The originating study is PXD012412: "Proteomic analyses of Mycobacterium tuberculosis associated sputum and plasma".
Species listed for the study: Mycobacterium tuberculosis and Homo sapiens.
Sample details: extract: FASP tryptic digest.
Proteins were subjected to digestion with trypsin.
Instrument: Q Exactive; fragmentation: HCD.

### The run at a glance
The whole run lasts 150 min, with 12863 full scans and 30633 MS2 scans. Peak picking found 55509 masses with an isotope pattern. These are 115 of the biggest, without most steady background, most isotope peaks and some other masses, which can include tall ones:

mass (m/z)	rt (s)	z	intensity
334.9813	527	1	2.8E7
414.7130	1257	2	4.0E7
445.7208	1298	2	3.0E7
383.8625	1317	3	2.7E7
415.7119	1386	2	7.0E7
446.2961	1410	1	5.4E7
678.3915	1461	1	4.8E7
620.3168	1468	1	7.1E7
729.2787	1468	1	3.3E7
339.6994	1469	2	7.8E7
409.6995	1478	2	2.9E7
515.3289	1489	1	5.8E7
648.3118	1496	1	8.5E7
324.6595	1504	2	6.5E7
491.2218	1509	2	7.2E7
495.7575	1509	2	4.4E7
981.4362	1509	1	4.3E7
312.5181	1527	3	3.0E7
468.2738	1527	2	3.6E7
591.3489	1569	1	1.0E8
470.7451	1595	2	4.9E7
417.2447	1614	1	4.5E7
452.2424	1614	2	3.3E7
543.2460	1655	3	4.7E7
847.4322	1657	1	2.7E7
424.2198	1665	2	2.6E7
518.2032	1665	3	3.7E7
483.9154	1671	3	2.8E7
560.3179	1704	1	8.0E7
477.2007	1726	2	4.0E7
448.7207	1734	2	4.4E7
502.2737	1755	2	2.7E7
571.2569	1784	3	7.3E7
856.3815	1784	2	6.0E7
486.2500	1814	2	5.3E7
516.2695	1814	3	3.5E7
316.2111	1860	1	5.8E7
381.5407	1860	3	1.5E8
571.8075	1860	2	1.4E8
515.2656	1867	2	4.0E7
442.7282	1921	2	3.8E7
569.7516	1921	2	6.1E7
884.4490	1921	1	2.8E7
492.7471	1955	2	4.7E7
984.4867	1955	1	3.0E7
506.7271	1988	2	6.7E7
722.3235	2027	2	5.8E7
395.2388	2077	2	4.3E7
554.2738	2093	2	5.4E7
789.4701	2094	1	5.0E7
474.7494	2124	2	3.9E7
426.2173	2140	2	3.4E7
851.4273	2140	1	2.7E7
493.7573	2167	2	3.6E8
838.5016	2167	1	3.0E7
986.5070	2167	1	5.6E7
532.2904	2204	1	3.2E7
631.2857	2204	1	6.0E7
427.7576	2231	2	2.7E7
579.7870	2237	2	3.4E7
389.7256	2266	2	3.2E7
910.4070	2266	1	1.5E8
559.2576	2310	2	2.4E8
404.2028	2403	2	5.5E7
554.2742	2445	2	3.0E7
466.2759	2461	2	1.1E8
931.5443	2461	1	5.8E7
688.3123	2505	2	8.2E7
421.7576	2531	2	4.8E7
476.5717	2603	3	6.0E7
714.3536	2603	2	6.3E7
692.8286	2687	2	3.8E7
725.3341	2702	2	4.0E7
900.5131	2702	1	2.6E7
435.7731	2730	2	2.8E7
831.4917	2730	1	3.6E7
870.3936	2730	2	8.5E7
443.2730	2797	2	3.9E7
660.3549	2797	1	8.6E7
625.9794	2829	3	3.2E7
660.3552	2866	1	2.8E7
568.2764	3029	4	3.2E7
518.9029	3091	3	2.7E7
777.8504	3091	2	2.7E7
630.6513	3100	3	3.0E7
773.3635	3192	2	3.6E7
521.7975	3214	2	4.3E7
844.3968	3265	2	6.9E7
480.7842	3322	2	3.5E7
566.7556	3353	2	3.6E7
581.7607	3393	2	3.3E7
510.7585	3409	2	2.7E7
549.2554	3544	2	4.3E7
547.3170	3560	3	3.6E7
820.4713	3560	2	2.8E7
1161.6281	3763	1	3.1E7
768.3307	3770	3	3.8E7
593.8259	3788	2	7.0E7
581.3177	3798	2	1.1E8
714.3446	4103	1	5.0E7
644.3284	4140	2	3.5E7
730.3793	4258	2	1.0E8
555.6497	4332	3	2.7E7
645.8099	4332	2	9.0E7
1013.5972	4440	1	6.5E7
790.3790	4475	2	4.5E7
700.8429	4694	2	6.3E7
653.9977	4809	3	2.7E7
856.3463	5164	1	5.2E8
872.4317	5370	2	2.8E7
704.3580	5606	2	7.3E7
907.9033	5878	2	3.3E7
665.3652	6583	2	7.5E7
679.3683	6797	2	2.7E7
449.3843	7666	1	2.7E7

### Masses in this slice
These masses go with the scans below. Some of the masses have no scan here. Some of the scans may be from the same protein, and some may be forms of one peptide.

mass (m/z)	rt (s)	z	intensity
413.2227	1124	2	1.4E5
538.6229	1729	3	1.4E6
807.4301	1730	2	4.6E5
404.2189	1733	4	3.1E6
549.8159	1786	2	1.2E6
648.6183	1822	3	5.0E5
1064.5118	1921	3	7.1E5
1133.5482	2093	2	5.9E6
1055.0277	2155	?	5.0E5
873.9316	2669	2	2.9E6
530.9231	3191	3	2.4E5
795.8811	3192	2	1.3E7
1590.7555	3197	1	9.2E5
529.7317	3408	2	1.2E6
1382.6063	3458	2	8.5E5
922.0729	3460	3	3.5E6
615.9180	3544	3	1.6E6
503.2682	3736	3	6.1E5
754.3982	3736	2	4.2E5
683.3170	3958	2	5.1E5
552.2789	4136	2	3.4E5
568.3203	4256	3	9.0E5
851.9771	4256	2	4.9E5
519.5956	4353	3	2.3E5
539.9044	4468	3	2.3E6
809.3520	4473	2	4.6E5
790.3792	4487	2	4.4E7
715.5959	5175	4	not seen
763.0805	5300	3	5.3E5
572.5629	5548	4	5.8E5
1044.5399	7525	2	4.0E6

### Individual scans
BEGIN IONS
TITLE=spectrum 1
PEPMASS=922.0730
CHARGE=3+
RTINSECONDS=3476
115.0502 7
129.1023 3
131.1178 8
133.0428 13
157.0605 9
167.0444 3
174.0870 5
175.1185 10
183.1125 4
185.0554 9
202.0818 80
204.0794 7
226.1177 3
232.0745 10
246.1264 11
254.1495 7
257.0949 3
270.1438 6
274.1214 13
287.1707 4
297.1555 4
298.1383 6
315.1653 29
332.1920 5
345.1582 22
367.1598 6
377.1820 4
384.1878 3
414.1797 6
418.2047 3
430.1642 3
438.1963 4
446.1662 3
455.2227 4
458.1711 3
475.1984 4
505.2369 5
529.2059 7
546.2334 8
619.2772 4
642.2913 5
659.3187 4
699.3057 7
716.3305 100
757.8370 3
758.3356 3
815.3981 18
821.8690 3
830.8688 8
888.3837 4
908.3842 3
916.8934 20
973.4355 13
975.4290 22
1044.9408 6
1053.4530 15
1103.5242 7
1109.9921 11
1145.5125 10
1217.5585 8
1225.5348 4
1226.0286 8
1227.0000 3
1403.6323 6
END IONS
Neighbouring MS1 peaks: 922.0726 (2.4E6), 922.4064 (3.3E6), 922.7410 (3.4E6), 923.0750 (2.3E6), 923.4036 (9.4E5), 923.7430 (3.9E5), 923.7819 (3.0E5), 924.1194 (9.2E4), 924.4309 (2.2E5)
Candidate sequences:
1) SNLC[+57.0215]ALC[+57.0215]IGDEQGENKC[+57.0215]VPNSNER	0.99
Peak identities:
immonium C(cam) 133.04
a2 174.09
y1 175.12
b2-NH3 185.06
b2 202.08
internal C[+57.0215]A-CO 204.08
internal C[+57.0215]A 232.07
internal LC[+57.0215]-CO 246.13
internal LC[+57.0215] 274.12
a3 287.17
b3-H2O 297.16
b3-NH3 298.14
b3 315.17
internal LC[+57.0215]A 345.16
y3 418.20
internal C[+57.0215]IGD 446.17
b4-NH3 458.17
b4 475.20
y4 505.24
b5-NH3 529.21
b5 546.23
y5 619.28
b6-NH3 642.29
b6 659.32
y6-NH3 699.31
y6 716.33
y13-NH3^2+ 757.84
y13-NH3^2+ iso1 758.34
y7 815.40
y14-H2O^2+ 821.87
y14^2+ 830.87
y15^2+ 888.38
y16-NH3^2+ 908.38
y16^2+ 916.89
y17^2+ 973.44
y8 975.43
y18-NH3^2+ 1044.94
y18^2+ 1053.45
y9 1103.52
y19^2+ 1109.99
y20^2+ 1145.51
y10 1217.56
y21^2+ 1225.53
y21^2+ iso1 1226.03
y12 1403.63

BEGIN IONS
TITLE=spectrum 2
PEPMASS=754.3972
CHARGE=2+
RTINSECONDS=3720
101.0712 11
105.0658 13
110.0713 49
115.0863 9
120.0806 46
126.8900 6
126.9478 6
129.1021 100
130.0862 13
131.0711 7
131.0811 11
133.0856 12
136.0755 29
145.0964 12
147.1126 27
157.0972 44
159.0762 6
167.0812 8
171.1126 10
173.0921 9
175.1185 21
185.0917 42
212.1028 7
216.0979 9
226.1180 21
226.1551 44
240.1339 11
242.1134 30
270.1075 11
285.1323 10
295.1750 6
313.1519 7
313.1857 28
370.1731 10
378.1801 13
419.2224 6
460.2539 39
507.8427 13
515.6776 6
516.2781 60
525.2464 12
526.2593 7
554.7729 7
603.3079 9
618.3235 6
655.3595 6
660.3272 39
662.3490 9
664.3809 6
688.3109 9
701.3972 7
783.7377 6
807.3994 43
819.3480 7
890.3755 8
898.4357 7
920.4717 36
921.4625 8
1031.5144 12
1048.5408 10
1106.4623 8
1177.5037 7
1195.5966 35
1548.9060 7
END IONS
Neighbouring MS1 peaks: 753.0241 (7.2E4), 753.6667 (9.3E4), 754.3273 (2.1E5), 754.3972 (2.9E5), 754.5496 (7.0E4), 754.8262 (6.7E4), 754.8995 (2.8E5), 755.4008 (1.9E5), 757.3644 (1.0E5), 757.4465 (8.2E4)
Candidate sequences:
1) SPKFQLFGSPSGQK	0.99
Peak identities:
immonium Q 101.07
immonium F 120.08
y1-H2O 129.10
y1-NH3 130.09
y1 147.11
a2 157.10
b2-H2O 167.08
b2 185.09
internal PK 226.16
internal GSP 242.11
b3-H2O 295.18
b3 313.19
internal PSGQ 370.17
y4 419.22
b4 460.25
y5 516.28
y6 603.31
y7 660.33
y12^2+ 662.35
b6 701.40
y8 807.40
y9 920.47
y10-NH3 1031.51
y10 1048.54
y11 1195.60

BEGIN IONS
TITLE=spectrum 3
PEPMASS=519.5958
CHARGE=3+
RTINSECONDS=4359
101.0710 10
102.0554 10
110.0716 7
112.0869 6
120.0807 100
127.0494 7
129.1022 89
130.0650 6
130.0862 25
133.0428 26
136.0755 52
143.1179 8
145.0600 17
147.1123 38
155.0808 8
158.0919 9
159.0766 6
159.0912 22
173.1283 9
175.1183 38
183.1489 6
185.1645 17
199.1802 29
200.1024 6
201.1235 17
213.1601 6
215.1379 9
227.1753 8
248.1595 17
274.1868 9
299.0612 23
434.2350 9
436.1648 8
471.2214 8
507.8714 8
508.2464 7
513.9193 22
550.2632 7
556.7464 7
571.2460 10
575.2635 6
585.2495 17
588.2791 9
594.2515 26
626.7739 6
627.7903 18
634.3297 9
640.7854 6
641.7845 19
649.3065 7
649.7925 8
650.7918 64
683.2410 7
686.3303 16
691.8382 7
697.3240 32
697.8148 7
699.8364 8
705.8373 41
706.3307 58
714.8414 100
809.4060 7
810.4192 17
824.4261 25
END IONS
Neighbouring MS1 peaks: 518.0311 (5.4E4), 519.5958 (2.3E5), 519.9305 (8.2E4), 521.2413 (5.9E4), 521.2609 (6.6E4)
Candidate sequences:
1) KGGSFQLNELQGLK and a calcium ion in place of two protons (+37.947 Da), position not fixed by the fragments	0.30
Peak identities:
immonium Q 101.07
immonium F 120.08
y1-H2O 129.10
y1-NH3 130.09
y1 147.11
precursor-NH3^3+ 513.92
b6-NH3 588.28
b12-NH3^2+ 640.79
y12^2+ 686.33
b13-NH3^2+ 697.32
b13^2+ 705.84
y13-NH3^2+ 706.33
y13^2+ 714.84

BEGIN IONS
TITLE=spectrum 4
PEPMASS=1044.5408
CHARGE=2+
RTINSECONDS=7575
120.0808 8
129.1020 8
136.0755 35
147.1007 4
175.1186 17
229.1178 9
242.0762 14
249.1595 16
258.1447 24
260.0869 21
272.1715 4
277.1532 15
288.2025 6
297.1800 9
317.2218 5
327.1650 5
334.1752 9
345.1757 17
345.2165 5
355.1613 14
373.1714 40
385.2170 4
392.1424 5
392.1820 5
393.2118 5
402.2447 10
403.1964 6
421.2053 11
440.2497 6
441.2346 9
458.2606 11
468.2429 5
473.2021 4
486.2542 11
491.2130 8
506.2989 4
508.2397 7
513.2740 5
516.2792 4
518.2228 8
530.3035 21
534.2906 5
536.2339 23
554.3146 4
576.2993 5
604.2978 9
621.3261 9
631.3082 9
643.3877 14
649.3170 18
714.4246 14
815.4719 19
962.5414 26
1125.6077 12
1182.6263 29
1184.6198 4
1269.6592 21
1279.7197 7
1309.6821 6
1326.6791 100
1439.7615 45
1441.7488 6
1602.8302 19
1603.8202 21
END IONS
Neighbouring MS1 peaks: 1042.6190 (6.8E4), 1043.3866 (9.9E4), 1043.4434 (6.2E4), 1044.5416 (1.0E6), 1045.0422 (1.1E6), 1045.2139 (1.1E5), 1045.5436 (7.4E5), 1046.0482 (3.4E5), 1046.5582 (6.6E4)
Candidate sequences:
1) IDSGLYLGSGYFTAIQNLR	0.99
Peak identities:
immonium F 120.08
immonium Y 136.08
y1 175.12
b2 229.12
internal DSG-H2O 242.08
internal LY-CO 249.16
internal SGL 258.14
internal DSG 260.09
internal LY 277.15
y2 288.20
internal GLY 334.18
a4 345.18
b4-H2O 355.16
b4 373.17
y3-NH3 385.22
y3 402.24
internal SGLY 421.21
a5 458.26
b5-H2O 468.24
b5 486.25
y4-NH3 513.27
y4 530.30
a6 621.33
b6-H2O 631.31
y5 643.39
b6 649.32
y6 714.42
y7 815.47
y8 962.54
y9 1125.61
y10 1182.63
y11 1269.66
y12 1326.68
y13 1439.76
y14 1602.83
y14 iso1 1603.82

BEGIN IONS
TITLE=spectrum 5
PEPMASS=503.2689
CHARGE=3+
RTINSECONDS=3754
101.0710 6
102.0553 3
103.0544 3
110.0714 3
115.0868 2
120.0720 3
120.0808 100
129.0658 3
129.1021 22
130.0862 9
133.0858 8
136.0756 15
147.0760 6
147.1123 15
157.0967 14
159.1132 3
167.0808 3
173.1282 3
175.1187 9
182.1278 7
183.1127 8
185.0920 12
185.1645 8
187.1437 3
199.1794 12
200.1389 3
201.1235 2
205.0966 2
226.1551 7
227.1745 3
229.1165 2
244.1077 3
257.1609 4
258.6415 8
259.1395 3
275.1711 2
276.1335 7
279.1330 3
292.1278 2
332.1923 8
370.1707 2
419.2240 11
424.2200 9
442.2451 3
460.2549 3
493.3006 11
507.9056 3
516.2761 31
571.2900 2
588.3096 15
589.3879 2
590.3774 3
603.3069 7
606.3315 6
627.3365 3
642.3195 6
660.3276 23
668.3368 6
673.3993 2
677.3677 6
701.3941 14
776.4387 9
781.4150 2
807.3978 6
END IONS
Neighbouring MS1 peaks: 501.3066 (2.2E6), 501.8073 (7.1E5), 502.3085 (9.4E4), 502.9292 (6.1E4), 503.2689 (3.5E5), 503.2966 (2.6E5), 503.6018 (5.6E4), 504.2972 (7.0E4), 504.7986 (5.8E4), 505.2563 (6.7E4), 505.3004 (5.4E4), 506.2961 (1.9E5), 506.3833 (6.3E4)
The same neutral mass as scan 2, in a different charge state. Recurring here: that scan's b4, b6, y1, y4, y5, y6, y7 and y8.
Candidate sequences:
1) SPKFQLFGSPSGQK	0.99
Peak identities:
immonium Q 101.07
immonium F 120.08
y1-H2O 129.10
y1-NH3 130.09
y1 147.11
b3^2+ 157.10
b2-H2O 167.08
b2 185.09
internal FG 205.10
internal PK 226.16
y2-H2O 257.16
y5^2+ 258.64
y2 275.17
internal FQ 276.13
internal FGS 292.13
y3 332.19
internal PSGQ 370.17
y4 419.22
b4-H2O 442.25
b4 460.25
y5 516.28
b5-NH3 571.29
b5 588.31
y6 603.31
y7-H2O 642.32
y7 660.33
a6 673.40
b6 701.39
y8 807.40

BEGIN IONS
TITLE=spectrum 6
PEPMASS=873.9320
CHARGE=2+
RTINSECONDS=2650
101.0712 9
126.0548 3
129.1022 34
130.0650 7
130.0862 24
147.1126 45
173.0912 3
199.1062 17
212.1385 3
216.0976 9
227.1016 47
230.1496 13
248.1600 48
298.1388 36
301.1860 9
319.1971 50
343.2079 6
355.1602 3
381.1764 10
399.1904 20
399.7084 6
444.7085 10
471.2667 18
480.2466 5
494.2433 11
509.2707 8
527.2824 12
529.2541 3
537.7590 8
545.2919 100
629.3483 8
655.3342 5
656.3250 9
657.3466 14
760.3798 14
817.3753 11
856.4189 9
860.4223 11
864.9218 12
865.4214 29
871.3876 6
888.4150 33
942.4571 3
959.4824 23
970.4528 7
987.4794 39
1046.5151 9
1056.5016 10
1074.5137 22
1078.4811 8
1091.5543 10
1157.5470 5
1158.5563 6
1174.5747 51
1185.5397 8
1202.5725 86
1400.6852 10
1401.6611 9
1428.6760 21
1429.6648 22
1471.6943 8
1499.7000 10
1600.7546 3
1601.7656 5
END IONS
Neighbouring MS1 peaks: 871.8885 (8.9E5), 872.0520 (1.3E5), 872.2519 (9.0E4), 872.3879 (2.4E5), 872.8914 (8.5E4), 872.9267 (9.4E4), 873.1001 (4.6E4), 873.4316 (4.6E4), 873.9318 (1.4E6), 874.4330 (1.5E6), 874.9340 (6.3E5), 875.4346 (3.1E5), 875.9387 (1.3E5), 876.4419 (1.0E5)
Candidate sequences:
1) RSVQWC[+57.0215]AVSQPEATK	0.99
Peak identities:
immonium Q 101.07
y1-H2O 129.10
y1-NH3 130.09
y1 147.11
internal AT 173.09
internal PE-CO 199.11
internal SQ 216.10
internal PE 227.10
y2-H2O 230.15
y2 248.16
internal PEA 298.14
y3-H2O 301.19
y3 319.20
b3 343.21
internal QPE 355.16
b7^2+ 444.71
b4 471.27
b8^2+ 494.24
y5-H2O 527.28
b9^2+ 537.76
y5 545.29
a5 629.35
y6-H2O 655.33
y6-NH3 656.33
b5 657.35
y7 760.38
b6 817.38
a7 860.42
precursor-H2O^2+ 864.92
precursor-NH3^2+ 865.42
b7-NH3 871.39
b7 888.42
a8 959.48
b8-NH3 970.45
b8 987.48
a9 1046.52
b9-H2O 1056.50
b9 1074.51
a10 1174.57
b10-NH3 1185.54
b10 1202.57
b12 1428.68
b13 1499.70
b14 1600.75
b14 iso1 1601.77

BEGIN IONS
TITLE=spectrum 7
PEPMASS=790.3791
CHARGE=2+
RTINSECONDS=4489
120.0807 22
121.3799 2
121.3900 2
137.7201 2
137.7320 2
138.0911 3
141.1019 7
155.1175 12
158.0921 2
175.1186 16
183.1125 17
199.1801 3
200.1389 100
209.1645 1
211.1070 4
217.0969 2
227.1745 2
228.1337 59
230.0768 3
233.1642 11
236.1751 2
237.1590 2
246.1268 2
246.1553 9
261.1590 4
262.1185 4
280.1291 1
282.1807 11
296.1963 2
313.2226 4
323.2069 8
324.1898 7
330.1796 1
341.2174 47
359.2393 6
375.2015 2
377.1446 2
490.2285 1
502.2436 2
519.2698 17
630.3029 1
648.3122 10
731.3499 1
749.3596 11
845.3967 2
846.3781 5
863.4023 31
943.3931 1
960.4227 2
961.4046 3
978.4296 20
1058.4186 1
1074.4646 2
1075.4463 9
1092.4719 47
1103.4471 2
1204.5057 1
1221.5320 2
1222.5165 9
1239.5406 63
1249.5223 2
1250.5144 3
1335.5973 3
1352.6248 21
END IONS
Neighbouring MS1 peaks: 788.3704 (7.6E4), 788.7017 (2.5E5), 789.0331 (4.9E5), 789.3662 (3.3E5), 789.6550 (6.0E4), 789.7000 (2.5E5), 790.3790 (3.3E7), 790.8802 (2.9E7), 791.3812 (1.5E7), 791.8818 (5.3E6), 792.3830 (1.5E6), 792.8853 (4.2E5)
Candidate sequences:
1) NLLFNDNTEC[+57.0215]LAR	0.99
Peak identities:
immonium F 120.08
y1-NH3 158.09
y1 175.12
internal LL-CO 199.18
a2 200.14
b2-NH3 211.11
internal LL 227.17
b2 228.13
internal ND 230.08
internal LF-CO 233.16
y2 246.16
internal LF 261.16
internal FN 262.12
a3 313.22
b3-H2O 323.21
b3-NH3 324.19
b3 341.22
y3 359.24
internal LFN 375.20
internal FND 377.14
internal LFND 490.23
y4-NH3 502.24
y4 519.27
y5-H2O 630.30
y5 648.31
y6-H2O 731.35
y6 749.36
y7-H2O 845.40
y7-NH3 846.38
y7 863.40
y8-H2O 960.42
y8-NH3 961.40
y8 978.43
y9-H2O 1074.46
y9-NH3 1075.45
y9 1092.47
y10-NH3 1222.52
y10 1239.54
y11-NH3 1335.60
y11 1352.62

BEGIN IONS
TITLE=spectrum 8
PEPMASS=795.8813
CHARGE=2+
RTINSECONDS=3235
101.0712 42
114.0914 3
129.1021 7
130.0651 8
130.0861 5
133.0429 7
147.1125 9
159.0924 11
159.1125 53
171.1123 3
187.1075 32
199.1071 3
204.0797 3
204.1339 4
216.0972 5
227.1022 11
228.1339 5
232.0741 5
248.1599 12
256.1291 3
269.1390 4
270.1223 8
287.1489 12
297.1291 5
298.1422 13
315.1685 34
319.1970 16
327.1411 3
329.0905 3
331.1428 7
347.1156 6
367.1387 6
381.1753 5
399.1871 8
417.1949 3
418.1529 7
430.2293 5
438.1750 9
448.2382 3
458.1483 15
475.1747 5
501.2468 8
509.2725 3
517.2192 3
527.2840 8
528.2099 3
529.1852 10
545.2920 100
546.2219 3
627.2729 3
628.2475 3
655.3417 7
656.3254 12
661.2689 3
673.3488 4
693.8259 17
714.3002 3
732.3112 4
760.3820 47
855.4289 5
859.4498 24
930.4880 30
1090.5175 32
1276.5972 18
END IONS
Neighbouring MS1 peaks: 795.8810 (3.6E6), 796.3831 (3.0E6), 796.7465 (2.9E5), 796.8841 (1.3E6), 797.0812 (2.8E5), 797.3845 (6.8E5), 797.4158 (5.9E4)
Against scan 6, this peptide measures about 156.10 Da lighter. The peaks in common include that scan's y1, y2, y3, y5 and y7. Moved by the same mass: that scan's b3 to 187.11 (b2 here), b4 to 315.17 (b3 here), b5 to 501.25 (b4 here), b6 to 661.27 (b5 here), b7 to 732.31 (b6 here).
Candidate sequences:
1) SVQWC[+57.0215]AVSQPEATK	0.99
Peak identities:
immonium Q 101.07
y1-H2O 129.10
y1-NH3 130.09
immonium C(cam) 133.04
y1 147.11
immonium W 159.09
a2 159.11
internal AV 171.11
b2 187.11
internal PE-CO 199.11
internal C[+57.0215]A-CO 204.08
internal SQ 216.10
internal PE 227.10
internal VQ 228.13
internal C[+57.0215]A 232.07
y2 248.16
b3-NH3 298.14
b3 315.17
y3 319.20
internal C[+57.0215]AV 331.14
internal WC[+57.0215] 347.12
internal PEAT 399.19
internal WC[+57.0215]A 418.15
y8^2+ 430.23
y4 448.24
internal QWC[+57.0215] 475.17
b4 501.25
internal WC[+57.0215]AV 517.22
y5-H2O 527.28
y5 545.29
y6-H2O 655.34
y6-NH3 656.33
b5 661.27
y6 673.35
y12-H2O^2+ 693.83
b6-H2O 714.30
b6 732.31
y7 760.38
y8 859.45
y9 930.49
y10 1090.52
y11 1276.60

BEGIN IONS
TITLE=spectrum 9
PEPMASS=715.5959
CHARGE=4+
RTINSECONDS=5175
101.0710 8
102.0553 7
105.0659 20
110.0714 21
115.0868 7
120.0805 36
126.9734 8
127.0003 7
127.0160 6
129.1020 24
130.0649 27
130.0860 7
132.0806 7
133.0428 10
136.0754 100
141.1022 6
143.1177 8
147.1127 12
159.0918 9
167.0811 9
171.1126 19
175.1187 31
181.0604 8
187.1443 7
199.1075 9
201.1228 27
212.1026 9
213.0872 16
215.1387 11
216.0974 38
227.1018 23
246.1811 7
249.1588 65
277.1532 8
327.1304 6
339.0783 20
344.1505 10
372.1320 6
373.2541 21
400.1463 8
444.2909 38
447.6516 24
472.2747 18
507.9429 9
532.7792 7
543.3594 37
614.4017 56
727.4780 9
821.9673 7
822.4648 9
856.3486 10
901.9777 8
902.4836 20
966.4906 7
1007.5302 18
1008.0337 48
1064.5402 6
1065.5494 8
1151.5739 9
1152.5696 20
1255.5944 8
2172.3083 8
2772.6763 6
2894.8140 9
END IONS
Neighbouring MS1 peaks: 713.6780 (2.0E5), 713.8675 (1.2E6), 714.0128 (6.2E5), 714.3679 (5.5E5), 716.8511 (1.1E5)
Candidate sequences:
1) SQQSSDPDPN[+0.9840]C[+57.0215]VDRPVEGYLAVAVVR	0.25
2) SQQSSDPDPNC[+57.0215]VDRPVEGYLAVAVVR isolated at M+1	0.15
Peak identities for the first candidate:
immonium Q 101.07
immonium E 102.06
immonium C(cam) 133.04
immonium Y 136.08
y1 175.12
b2 216.10
b3-NH3 327.13
b3 344.15
y3 373.25
y4 444.29
y5 543.36
y6 614.40
y7 727.48
y15^2+ 821.97
y15^2+ iso1 822.46
y16^2+ 901.98
y18^2+ 1008.03
y19^2+ 1065.55

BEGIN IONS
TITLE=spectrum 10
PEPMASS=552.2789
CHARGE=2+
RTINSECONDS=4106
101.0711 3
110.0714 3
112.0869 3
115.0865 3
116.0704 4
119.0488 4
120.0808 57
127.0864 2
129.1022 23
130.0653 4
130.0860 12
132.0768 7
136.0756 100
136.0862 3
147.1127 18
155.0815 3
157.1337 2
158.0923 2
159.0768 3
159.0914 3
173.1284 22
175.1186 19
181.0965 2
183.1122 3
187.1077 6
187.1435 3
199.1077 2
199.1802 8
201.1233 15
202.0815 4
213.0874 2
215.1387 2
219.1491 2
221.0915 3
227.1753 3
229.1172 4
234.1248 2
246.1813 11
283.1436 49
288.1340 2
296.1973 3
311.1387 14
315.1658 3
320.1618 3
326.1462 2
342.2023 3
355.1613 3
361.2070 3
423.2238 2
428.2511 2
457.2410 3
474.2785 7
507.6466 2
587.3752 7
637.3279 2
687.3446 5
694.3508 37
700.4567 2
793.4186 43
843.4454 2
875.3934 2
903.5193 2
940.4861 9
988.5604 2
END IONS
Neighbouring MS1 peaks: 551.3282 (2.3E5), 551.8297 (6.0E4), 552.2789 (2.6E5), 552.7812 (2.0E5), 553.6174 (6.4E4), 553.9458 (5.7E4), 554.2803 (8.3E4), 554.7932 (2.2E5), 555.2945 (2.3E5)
Candidate sequences:
1) YFVGYLGER	0.99
Peak identities:
immonium R-NH3 112.09
immonium F 120.08
immonium Y 136.08
y1-NH3 158.09
y1 175.12
internal GY 221.09
a2 283.14
b2 311.14
internal VGY 320.16
y4-NH3 457.24
y5 637.33
y6 694.35
y7 793.42
y8 940.49

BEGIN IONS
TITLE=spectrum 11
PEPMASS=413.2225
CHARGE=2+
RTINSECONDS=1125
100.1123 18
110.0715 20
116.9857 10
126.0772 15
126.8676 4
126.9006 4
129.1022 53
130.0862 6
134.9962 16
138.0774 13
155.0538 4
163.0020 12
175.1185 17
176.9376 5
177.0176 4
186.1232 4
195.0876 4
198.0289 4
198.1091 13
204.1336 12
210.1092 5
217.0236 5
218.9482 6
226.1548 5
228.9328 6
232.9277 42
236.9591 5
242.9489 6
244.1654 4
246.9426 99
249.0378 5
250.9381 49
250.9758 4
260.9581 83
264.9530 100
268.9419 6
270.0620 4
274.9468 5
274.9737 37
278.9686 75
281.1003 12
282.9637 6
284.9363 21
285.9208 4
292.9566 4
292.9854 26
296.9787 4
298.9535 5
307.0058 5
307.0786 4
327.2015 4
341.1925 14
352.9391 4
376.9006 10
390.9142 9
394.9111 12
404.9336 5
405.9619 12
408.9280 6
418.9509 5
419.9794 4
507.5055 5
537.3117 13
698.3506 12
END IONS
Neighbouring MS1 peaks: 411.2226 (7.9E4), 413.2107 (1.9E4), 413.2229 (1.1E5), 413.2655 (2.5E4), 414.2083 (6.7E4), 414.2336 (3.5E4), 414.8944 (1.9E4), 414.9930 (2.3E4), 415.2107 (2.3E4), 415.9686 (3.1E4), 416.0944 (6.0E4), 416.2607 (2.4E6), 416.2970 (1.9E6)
Candidate sequences:
1) KC[+57.0215]PVHGK	0.90
Peak identities:
immonium H 110.07
y1-H2O 129.10
y1-NH3 130.09
y2-H2O 186.12
y2 204.13
y3 341.19
y5 537.31

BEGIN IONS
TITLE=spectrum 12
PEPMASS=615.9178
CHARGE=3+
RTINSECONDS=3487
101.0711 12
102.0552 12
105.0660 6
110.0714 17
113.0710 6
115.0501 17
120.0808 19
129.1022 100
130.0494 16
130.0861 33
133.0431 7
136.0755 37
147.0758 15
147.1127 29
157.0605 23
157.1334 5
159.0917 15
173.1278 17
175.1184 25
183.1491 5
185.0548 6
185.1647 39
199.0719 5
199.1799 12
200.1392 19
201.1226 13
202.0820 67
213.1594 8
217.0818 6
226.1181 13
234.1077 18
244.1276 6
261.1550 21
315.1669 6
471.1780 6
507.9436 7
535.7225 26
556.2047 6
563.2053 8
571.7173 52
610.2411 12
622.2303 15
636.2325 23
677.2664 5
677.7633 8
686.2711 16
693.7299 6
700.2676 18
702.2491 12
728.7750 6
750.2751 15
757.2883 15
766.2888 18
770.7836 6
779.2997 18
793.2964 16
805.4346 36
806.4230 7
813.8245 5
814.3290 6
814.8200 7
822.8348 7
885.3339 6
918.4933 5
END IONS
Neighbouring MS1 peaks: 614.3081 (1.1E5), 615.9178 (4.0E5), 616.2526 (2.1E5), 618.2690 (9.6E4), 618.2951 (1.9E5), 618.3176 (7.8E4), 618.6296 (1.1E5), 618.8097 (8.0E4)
Candidate sequences:
1) SNLC[+57.0215]ALC[+57.0215]IGDEQGENK plus a calcium ion in place of two protons (+37.947 Da), site not determined	0.40
Peak identities:
immonium Q 101.07
immonium E 102.06
y1-H2O 129.10
y1-NH3 130.09
immonium C(cam) 133.04
y1 147.11
b2-NH3 185.05
b2 202.08
y2-NH3 244.13
y2 261.16
b3 315.17
precursor-NH3^3+ 610.24
y12-H2O^2+ 677.27
y12-NH3^2+ 677.76
y12^2+ 686.27
y13-H2O^2+ 757.29
y13^2+ 766.29
y14-H2O^2+ 813.82
y14-NH3^2+ 814.33
y14^2+ 822.83

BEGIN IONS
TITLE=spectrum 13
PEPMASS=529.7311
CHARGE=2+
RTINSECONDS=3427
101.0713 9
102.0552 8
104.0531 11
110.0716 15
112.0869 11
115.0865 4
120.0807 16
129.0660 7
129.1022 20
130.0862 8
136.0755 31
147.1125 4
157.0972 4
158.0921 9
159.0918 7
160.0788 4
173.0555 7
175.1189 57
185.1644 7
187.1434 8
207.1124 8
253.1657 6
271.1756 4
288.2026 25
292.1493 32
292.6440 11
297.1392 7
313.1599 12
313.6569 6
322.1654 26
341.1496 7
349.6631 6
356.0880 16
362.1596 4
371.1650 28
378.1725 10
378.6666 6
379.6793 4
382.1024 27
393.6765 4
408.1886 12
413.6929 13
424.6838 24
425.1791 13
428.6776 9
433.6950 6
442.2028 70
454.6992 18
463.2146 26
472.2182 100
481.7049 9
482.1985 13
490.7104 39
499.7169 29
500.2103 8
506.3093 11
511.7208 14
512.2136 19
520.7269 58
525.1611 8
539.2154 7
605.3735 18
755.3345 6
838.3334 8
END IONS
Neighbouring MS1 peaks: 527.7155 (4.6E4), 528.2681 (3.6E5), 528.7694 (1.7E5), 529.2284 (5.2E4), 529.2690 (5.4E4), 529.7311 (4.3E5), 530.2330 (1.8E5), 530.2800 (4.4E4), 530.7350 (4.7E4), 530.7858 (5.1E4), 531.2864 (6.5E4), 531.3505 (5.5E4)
Candidate sequences:
1) DGAGDVAFIR with a calcium ion in place of two protons (+37.947 Da); the site is not settled	0.90
Peak identities:
immonium R-NH3 112.09
immonium F 120.08
y1-NH3 158.09
b2 173.06
y1 175.12
y2-NH3 271.18
y2 288.20
y6-NH3^2+ 371.17
y6^2+ 379.68
y7^2+ 408.19
y9-H2O^2+ 463.21
y9^2+ 472.22
y4 506.31
precursor-H2O^2+ 520.73
y5 605.37

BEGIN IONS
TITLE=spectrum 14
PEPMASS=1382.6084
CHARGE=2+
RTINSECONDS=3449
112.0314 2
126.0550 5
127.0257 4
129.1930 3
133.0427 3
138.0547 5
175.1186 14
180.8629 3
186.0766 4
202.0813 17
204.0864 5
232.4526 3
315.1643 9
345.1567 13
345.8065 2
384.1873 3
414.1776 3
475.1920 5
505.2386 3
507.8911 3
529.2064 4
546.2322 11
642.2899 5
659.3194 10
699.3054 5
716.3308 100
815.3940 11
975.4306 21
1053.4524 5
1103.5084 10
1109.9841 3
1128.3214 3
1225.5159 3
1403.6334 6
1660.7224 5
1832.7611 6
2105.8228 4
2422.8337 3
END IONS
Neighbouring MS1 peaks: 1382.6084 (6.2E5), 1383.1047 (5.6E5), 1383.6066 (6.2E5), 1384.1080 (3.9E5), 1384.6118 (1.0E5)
The same neutral mass as scan 1, in a different charge state and at about the same time. Shared peaks include that scan's y6, y7, y8, y9, y12, y18^2+, y19^2+ and y21^2+.
Candidate sequences:
1) SNLC[+57.0215]ALC[+57.0215]IGDEQGENKC[+57.0215]VPNSNER	0.99
Peak identities:
immonium C(cam) 133.04
y1 175.12
b2 202.08
b3 315.16
internal LC[+57.0215]A 345.16
b4 475.19
y4 505.24
b5-NH3 529.21
b5 546.23
b6-NH3 642.29
b6 659.32
y6-NH3 699.31
y6 716.33
y7 815.39
y8 975.43
y18^2+ 1053.45
y9 1103.51
y19^2+ 1109.98
y21^2+ 1225.52
y12 1403.63
y14 1660.72
y16 1832.76

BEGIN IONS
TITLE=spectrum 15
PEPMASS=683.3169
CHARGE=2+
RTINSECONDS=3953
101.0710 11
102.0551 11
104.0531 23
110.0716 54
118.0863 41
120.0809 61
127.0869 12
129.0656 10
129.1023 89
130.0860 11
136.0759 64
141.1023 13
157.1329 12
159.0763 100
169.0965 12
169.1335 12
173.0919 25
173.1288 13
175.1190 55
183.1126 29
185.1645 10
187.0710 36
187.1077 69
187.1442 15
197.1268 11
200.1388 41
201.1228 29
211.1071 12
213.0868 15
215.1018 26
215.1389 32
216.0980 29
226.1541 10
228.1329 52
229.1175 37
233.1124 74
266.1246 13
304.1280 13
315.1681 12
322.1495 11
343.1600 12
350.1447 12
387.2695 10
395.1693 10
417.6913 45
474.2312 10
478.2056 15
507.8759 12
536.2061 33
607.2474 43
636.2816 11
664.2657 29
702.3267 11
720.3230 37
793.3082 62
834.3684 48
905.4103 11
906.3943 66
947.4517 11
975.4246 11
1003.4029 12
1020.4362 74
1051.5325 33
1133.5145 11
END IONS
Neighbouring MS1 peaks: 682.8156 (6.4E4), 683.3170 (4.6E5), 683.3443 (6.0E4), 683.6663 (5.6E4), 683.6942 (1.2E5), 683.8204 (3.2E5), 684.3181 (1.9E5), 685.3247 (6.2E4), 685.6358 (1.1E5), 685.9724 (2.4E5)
Candidate sequences:
1) DAPDHQELNLDV	0.99
Peak identities:
immonium Q 101.07
immonium E 102.06
immonium H 110.07
y1 118.09
a2 159.08
b2 187.07
y2-H2O 215.10
y2 233.11
internal NLD 343.16
internal PDH 350.14
internal HQE 395.17
internal PDHQ 478.21
b5 536.21
internal PDHQE 607.25
b6 664.27
b7 793.31
b8 906.39
b9-NH3 1003.40
b9 1020.44
b10 1133.51

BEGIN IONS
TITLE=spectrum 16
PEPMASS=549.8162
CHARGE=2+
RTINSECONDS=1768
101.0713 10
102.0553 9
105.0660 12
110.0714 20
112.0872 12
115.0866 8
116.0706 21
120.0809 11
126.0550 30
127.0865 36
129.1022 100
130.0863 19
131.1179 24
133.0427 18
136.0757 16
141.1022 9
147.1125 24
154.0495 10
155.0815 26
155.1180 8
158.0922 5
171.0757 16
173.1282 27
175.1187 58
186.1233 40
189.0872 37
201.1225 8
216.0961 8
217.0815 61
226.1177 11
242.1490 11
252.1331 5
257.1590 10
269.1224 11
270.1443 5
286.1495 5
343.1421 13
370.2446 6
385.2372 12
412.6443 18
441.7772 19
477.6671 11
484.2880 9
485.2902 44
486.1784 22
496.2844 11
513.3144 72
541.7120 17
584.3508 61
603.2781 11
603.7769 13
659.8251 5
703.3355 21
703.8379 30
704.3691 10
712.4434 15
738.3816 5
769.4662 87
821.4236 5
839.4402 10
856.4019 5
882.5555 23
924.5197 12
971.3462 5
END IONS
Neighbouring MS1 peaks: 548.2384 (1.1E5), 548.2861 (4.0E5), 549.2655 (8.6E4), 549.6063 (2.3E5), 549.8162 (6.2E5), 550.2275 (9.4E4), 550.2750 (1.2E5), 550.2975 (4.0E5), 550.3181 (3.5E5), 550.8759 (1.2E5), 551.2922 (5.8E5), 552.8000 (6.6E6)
Candidate sequences:
1) SEIGKAPLQR	0.99
Peak identities:
immonium Q 101.07
immonium E 102.06
immonium R-NH3 112.09
y1-NH3 158.09
y1 175.12
a2 189.09
b2 217.08
internal GKA 257.16
y2-NH3 286.15
internal IGKA 370.24
y7^2+ 385.24
y8^2+ 441.78
y4-NH3 496.28
y4 513.31
y5 584.35
y6 712.44
y7 769.47
y8 882.56
b9 924.52

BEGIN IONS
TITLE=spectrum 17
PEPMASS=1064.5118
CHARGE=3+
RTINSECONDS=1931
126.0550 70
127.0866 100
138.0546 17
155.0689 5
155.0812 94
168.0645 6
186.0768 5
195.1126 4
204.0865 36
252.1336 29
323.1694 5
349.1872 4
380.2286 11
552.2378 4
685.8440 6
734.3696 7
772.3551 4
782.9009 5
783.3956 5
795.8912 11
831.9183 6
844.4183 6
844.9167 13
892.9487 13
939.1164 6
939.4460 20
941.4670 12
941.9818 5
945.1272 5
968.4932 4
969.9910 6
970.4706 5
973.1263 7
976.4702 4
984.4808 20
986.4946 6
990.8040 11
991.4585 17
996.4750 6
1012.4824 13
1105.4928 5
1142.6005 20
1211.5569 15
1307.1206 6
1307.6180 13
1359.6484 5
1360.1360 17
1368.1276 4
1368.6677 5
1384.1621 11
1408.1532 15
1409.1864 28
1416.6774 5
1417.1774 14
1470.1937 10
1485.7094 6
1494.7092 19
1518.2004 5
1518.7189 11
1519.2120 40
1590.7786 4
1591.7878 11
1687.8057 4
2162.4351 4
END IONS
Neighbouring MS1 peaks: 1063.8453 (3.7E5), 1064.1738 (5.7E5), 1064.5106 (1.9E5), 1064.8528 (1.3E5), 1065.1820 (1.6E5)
Candidate sequences:
1) LEDLKADEKSSC[+57.0215]TLPEGTNSSPQEIDPTK isolated at M+2	0.35
Peak identities:
b14^2+ 795.89
b15^2+ 844.42
b15^2+ iso1 844.92
y25^2+ 1360.14
y26-NH3^2+ 1408.15
y26^2+ 1416.68
y26^2+ iso1 1417.18
b14 1590.78
b14 iso1 1591.79
b15 1687.81

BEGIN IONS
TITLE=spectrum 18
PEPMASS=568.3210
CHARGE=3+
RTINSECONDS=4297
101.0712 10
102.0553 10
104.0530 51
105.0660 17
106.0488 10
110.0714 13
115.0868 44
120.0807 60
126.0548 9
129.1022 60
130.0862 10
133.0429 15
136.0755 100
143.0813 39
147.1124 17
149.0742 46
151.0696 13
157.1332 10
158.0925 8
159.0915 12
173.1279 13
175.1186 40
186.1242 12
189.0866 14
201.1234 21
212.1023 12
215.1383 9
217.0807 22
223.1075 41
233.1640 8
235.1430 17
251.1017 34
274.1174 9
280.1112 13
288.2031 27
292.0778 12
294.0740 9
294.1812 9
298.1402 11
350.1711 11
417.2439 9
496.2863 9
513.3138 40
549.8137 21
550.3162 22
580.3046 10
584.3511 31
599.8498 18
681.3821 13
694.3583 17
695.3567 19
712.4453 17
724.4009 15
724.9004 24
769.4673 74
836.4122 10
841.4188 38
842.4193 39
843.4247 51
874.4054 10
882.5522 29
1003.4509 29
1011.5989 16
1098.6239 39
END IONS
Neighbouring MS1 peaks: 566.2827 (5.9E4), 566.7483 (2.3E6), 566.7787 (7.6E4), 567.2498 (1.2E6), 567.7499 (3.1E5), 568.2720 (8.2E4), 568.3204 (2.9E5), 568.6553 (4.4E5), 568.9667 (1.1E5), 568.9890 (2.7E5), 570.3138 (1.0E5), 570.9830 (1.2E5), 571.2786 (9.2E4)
Relative to scan 16, the neutral mass is about 604.32 Da heavier. Shared peaks include scan 16's y1, y4, y5, y6, y7 and y8.
Candidate sequences:
1) AALSYVSEIGKAPLQR	0.99
Peak identities:
immonium Q 101.07
immonium E 102.06
a2 115.09
immonium Y 136.08
b2 143.08
y1-NH3 158.09
y1 175.12
internal SYV 350.17
y4-NH3 496.29
y4 513.31
y10^2+ 549.81
y10^2+ iso1 550.32
y5 584.35
y6 712.45
y13^2+ 724.40
y13^2+ iso1 724.90
y7 769.47
y8 882.55
y9 1011.60
y10 1098.62

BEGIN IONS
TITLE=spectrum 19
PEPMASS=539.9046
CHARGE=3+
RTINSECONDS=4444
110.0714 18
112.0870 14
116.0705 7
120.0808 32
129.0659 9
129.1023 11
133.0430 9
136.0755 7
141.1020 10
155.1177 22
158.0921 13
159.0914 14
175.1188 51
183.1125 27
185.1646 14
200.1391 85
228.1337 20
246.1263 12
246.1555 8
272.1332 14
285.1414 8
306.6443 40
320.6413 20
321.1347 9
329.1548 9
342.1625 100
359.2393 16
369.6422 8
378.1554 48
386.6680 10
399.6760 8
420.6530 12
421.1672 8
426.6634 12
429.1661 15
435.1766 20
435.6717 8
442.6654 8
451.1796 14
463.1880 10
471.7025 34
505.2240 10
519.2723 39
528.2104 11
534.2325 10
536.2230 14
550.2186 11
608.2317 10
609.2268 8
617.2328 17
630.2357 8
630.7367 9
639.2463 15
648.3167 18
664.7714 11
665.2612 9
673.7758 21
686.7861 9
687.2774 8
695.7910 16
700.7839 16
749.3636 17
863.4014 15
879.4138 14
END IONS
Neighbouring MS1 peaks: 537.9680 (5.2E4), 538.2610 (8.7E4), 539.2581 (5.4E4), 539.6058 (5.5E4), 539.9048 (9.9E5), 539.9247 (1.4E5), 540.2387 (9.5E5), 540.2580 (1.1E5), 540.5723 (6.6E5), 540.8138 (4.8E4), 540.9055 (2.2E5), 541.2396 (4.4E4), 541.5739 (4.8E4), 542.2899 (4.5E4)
Against scan 7, the neutral mass is about 37.95 Da heavier. The peaks in common include that scan's b2, y1, y2, y3, y4, y5, y6 and y7.
Candidate sequences:
1) NLLFNDNTEC[+57.0215]LAR with a calcium ion in place of two protons (+37.947 Da) (unlocalised)	0.90
Peak identities:
immonium R-NH3 112.09
immonium F 120.08
immonium C(cam) 133.04
y1-NH3 158.09
y1 175.12
a2 200.14
b2 228.13
y2 246.16
y3 359.24
y4 519.27
precursor-NH3^3+ 534.23
y10-H2O^2+ 630.24
y10-NH3^2+ 630.74
y10^2+ 639.25
y5 648.32
y11-H2O^2+ 686.79
y11-NH3^2+ 687.28
y11^2+ 695.79
y6 749.36
y7 863.40

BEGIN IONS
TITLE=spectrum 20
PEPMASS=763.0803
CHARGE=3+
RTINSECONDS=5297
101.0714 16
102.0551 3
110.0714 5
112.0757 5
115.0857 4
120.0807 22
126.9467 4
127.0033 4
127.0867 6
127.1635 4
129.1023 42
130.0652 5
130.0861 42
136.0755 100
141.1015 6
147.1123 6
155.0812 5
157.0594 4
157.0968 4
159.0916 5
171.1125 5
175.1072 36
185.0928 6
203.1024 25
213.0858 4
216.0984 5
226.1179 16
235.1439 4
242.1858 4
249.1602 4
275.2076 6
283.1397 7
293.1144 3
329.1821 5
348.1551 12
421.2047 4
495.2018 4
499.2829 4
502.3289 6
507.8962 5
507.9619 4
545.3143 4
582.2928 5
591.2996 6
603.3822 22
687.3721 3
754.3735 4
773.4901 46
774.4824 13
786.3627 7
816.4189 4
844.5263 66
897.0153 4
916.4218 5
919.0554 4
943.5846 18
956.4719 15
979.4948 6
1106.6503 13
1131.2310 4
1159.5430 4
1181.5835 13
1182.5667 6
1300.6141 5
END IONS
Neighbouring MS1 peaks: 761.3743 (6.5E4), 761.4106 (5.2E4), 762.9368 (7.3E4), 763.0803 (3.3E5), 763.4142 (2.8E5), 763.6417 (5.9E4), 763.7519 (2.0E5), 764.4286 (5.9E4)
Candidate sequences:
1) TTYEKYLGPQYVAGITNLKK	0.99
Peak identities:
immonium Q 101.07
immonium E 102.06
internal GP-CO 127.09
y1-H2O 129.10
y1-NH3 130.09
immonium Y 136.08
y1 147.11
internal GP 155.08
internal LG 171.11
a2 175.11
b2-H2O 185.09
b2 203.10
internal TN 216.10
internal PQ 226.12
internal LK 242.19
y2 275.21
internal GPQ 283.14
internal YE 293.11
internal ITN 329.18
b3-H2O 348.16
internal YEK 421.20
b4 495.20
y4 502.33
y10-NH3^2+ 545.31
b10-H2O^2+ 582.29
b10^2+ 591.30
y5 603.38
y7 773.49
b6 786.36
y8 844.53
y16^2+ 897.02
y9 943.58
b8 956.47
y10 1106.65
b10 1181.58

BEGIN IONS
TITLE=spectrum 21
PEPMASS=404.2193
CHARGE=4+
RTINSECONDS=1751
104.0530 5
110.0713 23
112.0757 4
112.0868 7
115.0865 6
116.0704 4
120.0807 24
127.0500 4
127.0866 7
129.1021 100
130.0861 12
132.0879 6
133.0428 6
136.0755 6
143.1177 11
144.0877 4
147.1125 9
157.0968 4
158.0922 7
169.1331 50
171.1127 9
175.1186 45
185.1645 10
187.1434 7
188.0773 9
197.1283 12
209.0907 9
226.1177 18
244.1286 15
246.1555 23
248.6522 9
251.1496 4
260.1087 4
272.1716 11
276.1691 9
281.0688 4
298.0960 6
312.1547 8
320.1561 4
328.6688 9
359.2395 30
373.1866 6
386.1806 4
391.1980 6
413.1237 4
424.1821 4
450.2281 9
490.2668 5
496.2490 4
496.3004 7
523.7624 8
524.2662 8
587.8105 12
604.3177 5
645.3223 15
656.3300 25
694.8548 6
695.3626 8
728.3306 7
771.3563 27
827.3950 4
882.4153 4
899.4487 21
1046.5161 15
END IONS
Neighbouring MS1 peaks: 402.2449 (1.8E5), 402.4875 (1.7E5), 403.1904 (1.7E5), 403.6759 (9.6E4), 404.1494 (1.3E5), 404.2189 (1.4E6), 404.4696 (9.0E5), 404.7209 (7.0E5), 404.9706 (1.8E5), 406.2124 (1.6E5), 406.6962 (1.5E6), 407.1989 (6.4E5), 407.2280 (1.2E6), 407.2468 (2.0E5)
Candidate sequences:
1) KPVDKFKDC[+57.0215]HLAR	0.99
Peak identities:
immonium H 110.07
immonium R-NH3 112.09
immonium F 120.08
immonium C(cam) 133.04
y1-NH3 158.09
internal PV-CO 169.13
y1 175.12
internal PV 197.13
internal DK 244.13
y2 246.16
y4^2+ 248.65
internal HL 251.15
internal KF 276.17
internal C[+57.0215]H 298.10
internal PVD 312.15
y5-NH3^2+ 320.16
y5^2+ 328.67
y3 359.24
y6^2+ 386.18
internal DKF 391.20
internal DC[+57.0215]H 413.12
y7^2+ 450.23
internal VDKF 490.27
y4 496.30
y8^2+ 523.76
y8^2+ iso1 524.27
y9^2+ 587.81
y10^2+ 645.32
y5 656.33
y11^2+ 694.85
y11^2+ iso1 695.36
y6 771.36
y7-NH3 882.42
y7 899.45
y8 1046.52

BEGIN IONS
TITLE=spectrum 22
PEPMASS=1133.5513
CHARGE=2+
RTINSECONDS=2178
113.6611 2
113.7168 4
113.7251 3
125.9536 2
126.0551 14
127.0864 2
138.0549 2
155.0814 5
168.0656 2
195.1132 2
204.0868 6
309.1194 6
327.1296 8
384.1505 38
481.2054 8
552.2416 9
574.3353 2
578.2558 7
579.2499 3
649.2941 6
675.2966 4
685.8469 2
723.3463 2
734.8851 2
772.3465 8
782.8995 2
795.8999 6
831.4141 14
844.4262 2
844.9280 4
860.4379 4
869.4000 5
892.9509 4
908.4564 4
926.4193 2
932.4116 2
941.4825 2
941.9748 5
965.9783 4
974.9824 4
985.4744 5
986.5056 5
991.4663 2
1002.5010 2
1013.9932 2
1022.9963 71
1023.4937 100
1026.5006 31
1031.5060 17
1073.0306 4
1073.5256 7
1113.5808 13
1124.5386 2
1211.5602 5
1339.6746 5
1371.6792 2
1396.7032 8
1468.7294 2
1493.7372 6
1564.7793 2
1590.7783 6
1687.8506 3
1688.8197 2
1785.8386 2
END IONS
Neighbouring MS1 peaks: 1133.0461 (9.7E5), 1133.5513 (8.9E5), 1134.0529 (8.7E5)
Candidate sequences: no confident match

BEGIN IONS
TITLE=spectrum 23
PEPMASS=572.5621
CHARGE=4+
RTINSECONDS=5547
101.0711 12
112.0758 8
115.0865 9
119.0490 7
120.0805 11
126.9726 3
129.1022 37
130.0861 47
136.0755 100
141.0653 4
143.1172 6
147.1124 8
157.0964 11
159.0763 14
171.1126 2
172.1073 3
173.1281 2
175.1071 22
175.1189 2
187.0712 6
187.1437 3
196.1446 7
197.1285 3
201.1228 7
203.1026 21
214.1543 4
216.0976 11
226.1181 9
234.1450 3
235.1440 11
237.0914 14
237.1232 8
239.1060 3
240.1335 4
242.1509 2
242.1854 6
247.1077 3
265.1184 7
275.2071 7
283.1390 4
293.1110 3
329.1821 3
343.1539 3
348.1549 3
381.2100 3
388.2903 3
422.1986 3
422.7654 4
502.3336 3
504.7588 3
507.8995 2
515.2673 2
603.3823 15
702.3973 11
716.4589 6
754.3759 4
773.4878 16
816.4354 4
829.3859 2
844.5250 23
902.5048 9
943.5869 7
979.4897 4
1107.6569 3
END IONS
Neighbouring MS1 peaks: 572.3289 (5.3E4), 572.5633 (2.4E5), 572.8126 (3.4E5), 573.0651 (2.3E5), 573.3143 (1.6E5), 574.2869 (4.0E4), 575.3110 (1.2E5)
Same neutral mass as scan 20, in a different charge state, but 4 min later. The peaks in common include that scan's b2, y1, y2, y4, y5, y7, y8 and y9.
Candidate sequences:
1) TTYEKYLGPQYVAGITNLKK	0.99
Peak identities:
immonium Q 101.07
y1-H2O 129.10
y1-NH3 130.09
immonium Y 136.08
internal LG-CO 143.12
y1 147.11
internal LG 171.11
a2 175.11
b2 203.10
internal TN 216.10
internal PQ 226.12
internal TY-CO 237.12
internal AGI 242.15
internal LK 242.19
internal TY-H2O 247.11
internal TY 265.12
y2 275.21
internal GPQ 283.14
internal YE 293.11
internal ITN 329.18
b3-H2O 348.15
y3 388.29
y8^2+ 422.77
y4 502.33
y5 603.38
y6 716.46
y7 773.49
y8 844.53
y9 943.59

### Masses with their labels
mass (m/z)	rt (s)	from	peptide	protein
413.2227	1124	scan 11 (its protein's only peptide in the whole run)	KC[+57.0215]PVHGK	TRIM29 (rests on one peptide)
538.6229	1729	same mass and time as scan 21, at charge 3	KPVDKFKDC[+57.0215]HLAR	LTF
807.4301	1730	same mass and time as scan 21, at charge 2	KPVDKFKDC[+57.0215]HLAR	LTF
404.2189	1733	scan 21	KPVDKFKDC[+57.0215]HLAR	LTF
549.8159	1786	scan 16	SEIGKAPLQR	BPIFB2
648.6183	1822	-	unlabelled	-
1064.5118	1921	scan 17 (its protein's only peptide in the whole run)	LEDLKADEKSSC[+57.0215]TLPEGTNSSPQEIDPTK isolated at M+2 (only a guess)	TM9SF4, if the peptide is right (rests on one peptide)
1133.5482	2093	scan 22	unlabelled	-
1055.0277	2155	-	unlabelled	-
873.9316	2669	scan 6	RSVQWC[+57.0215]AVSQPEATK	LTF
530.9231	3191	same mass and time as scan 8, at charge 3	SVQWC[+57.0215]AVSQPEATK	LTF
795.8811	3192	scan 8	SVQWC[+57.0215]AVSQPEATK	LTF
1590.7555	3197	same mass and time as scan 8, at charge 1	SVQWC[+57.0215]AVSQPEATK	LTF
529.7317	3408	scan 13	DGAGDVAFIR with a calcium ion in place of two protons (+37.947 Da) (unlocalised)	LTF
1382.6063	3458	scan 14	SNLC[+57.0215]ALC[+57.0215]IGDEQGENKC[+57.0215]VPNSNER	LTF
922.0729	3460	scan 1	SNLC[+57.0215]ALC[+57.0215]IGDEQGENKC[+57.0215]VPNSNER	LTF
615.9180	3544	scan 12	SNLC[+57.0215]ALC[+57.0215]IGDEQGENK plus a calcium ion in place of two protons (+37.947 Da), site not determined (only a guess)	LTF, if the peptide is right
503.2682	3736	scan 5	SPKFQLFGSPSGQK	LTF
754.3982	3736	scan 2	SPKFQLFGSPSGQK	LTF
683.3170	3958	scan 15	DAPDHQELNLDV	C3
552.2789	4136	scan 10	YFVGYLGER	ALOX5AP
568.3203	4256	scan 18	AALSYVSEIGKAPLQR	BPIFB2
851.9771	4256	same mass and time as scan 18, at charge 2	AALSYVSEIGKAPLQR	BPIFB2
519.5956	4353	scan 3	KGGSFQLNELQGLK with a calcium ion in place of two protons (+37.947 Da); the site is not settled (only a guess)	LTF, if the peptide is right
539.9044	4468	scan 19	NLLFNDNTEC[+57.0215]LAR, carrying a calcium ion in place of two protons (+37.947 Da) at an undetermined site	LTF
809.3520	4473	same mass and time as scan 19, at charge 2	NLLFNDNTEC[+57.0215]LAR plus a calcium ion in place of two protons (+37.947 Da), site not determined	LTF
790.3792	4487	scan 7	NLLFNDNTEC[+57.0215]LAR	LTF
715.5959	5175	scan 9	SQQSSDPDPN[+0.9840]C[+57.0215]VDRPVEGYLAVAVVR (only a guess)	LTF, if the peptide is right
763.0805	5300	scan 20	TTYEKYLGPQYVAGITNLKK	LTF
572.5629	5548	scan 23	TTYEKYLGPQYVAGITNLKK	LTF
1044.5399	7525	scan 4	IDSGLYLGSGYFTAIQNLR	LTF

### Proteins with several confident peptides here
- Scans 1, 2, 4, 5, 6, 7, 8, 13, 14, 19, 20, 21 and 23: 9 peptides of Lactotransferrin (LTF, P02788). These scans cover residues 23-37, 220-229, 256-268, 302-315, 333-351, 520-543, 659-671 and 676-695 of its 710 residues. Scans 3, 9 and 12 may belong here too.
- Scans 16 and 18: 2 peptides of BPI fold-containing family B member 2 (BPIFB2, Q8N4F0). These scans cover residues 32-47 of its 458 residues.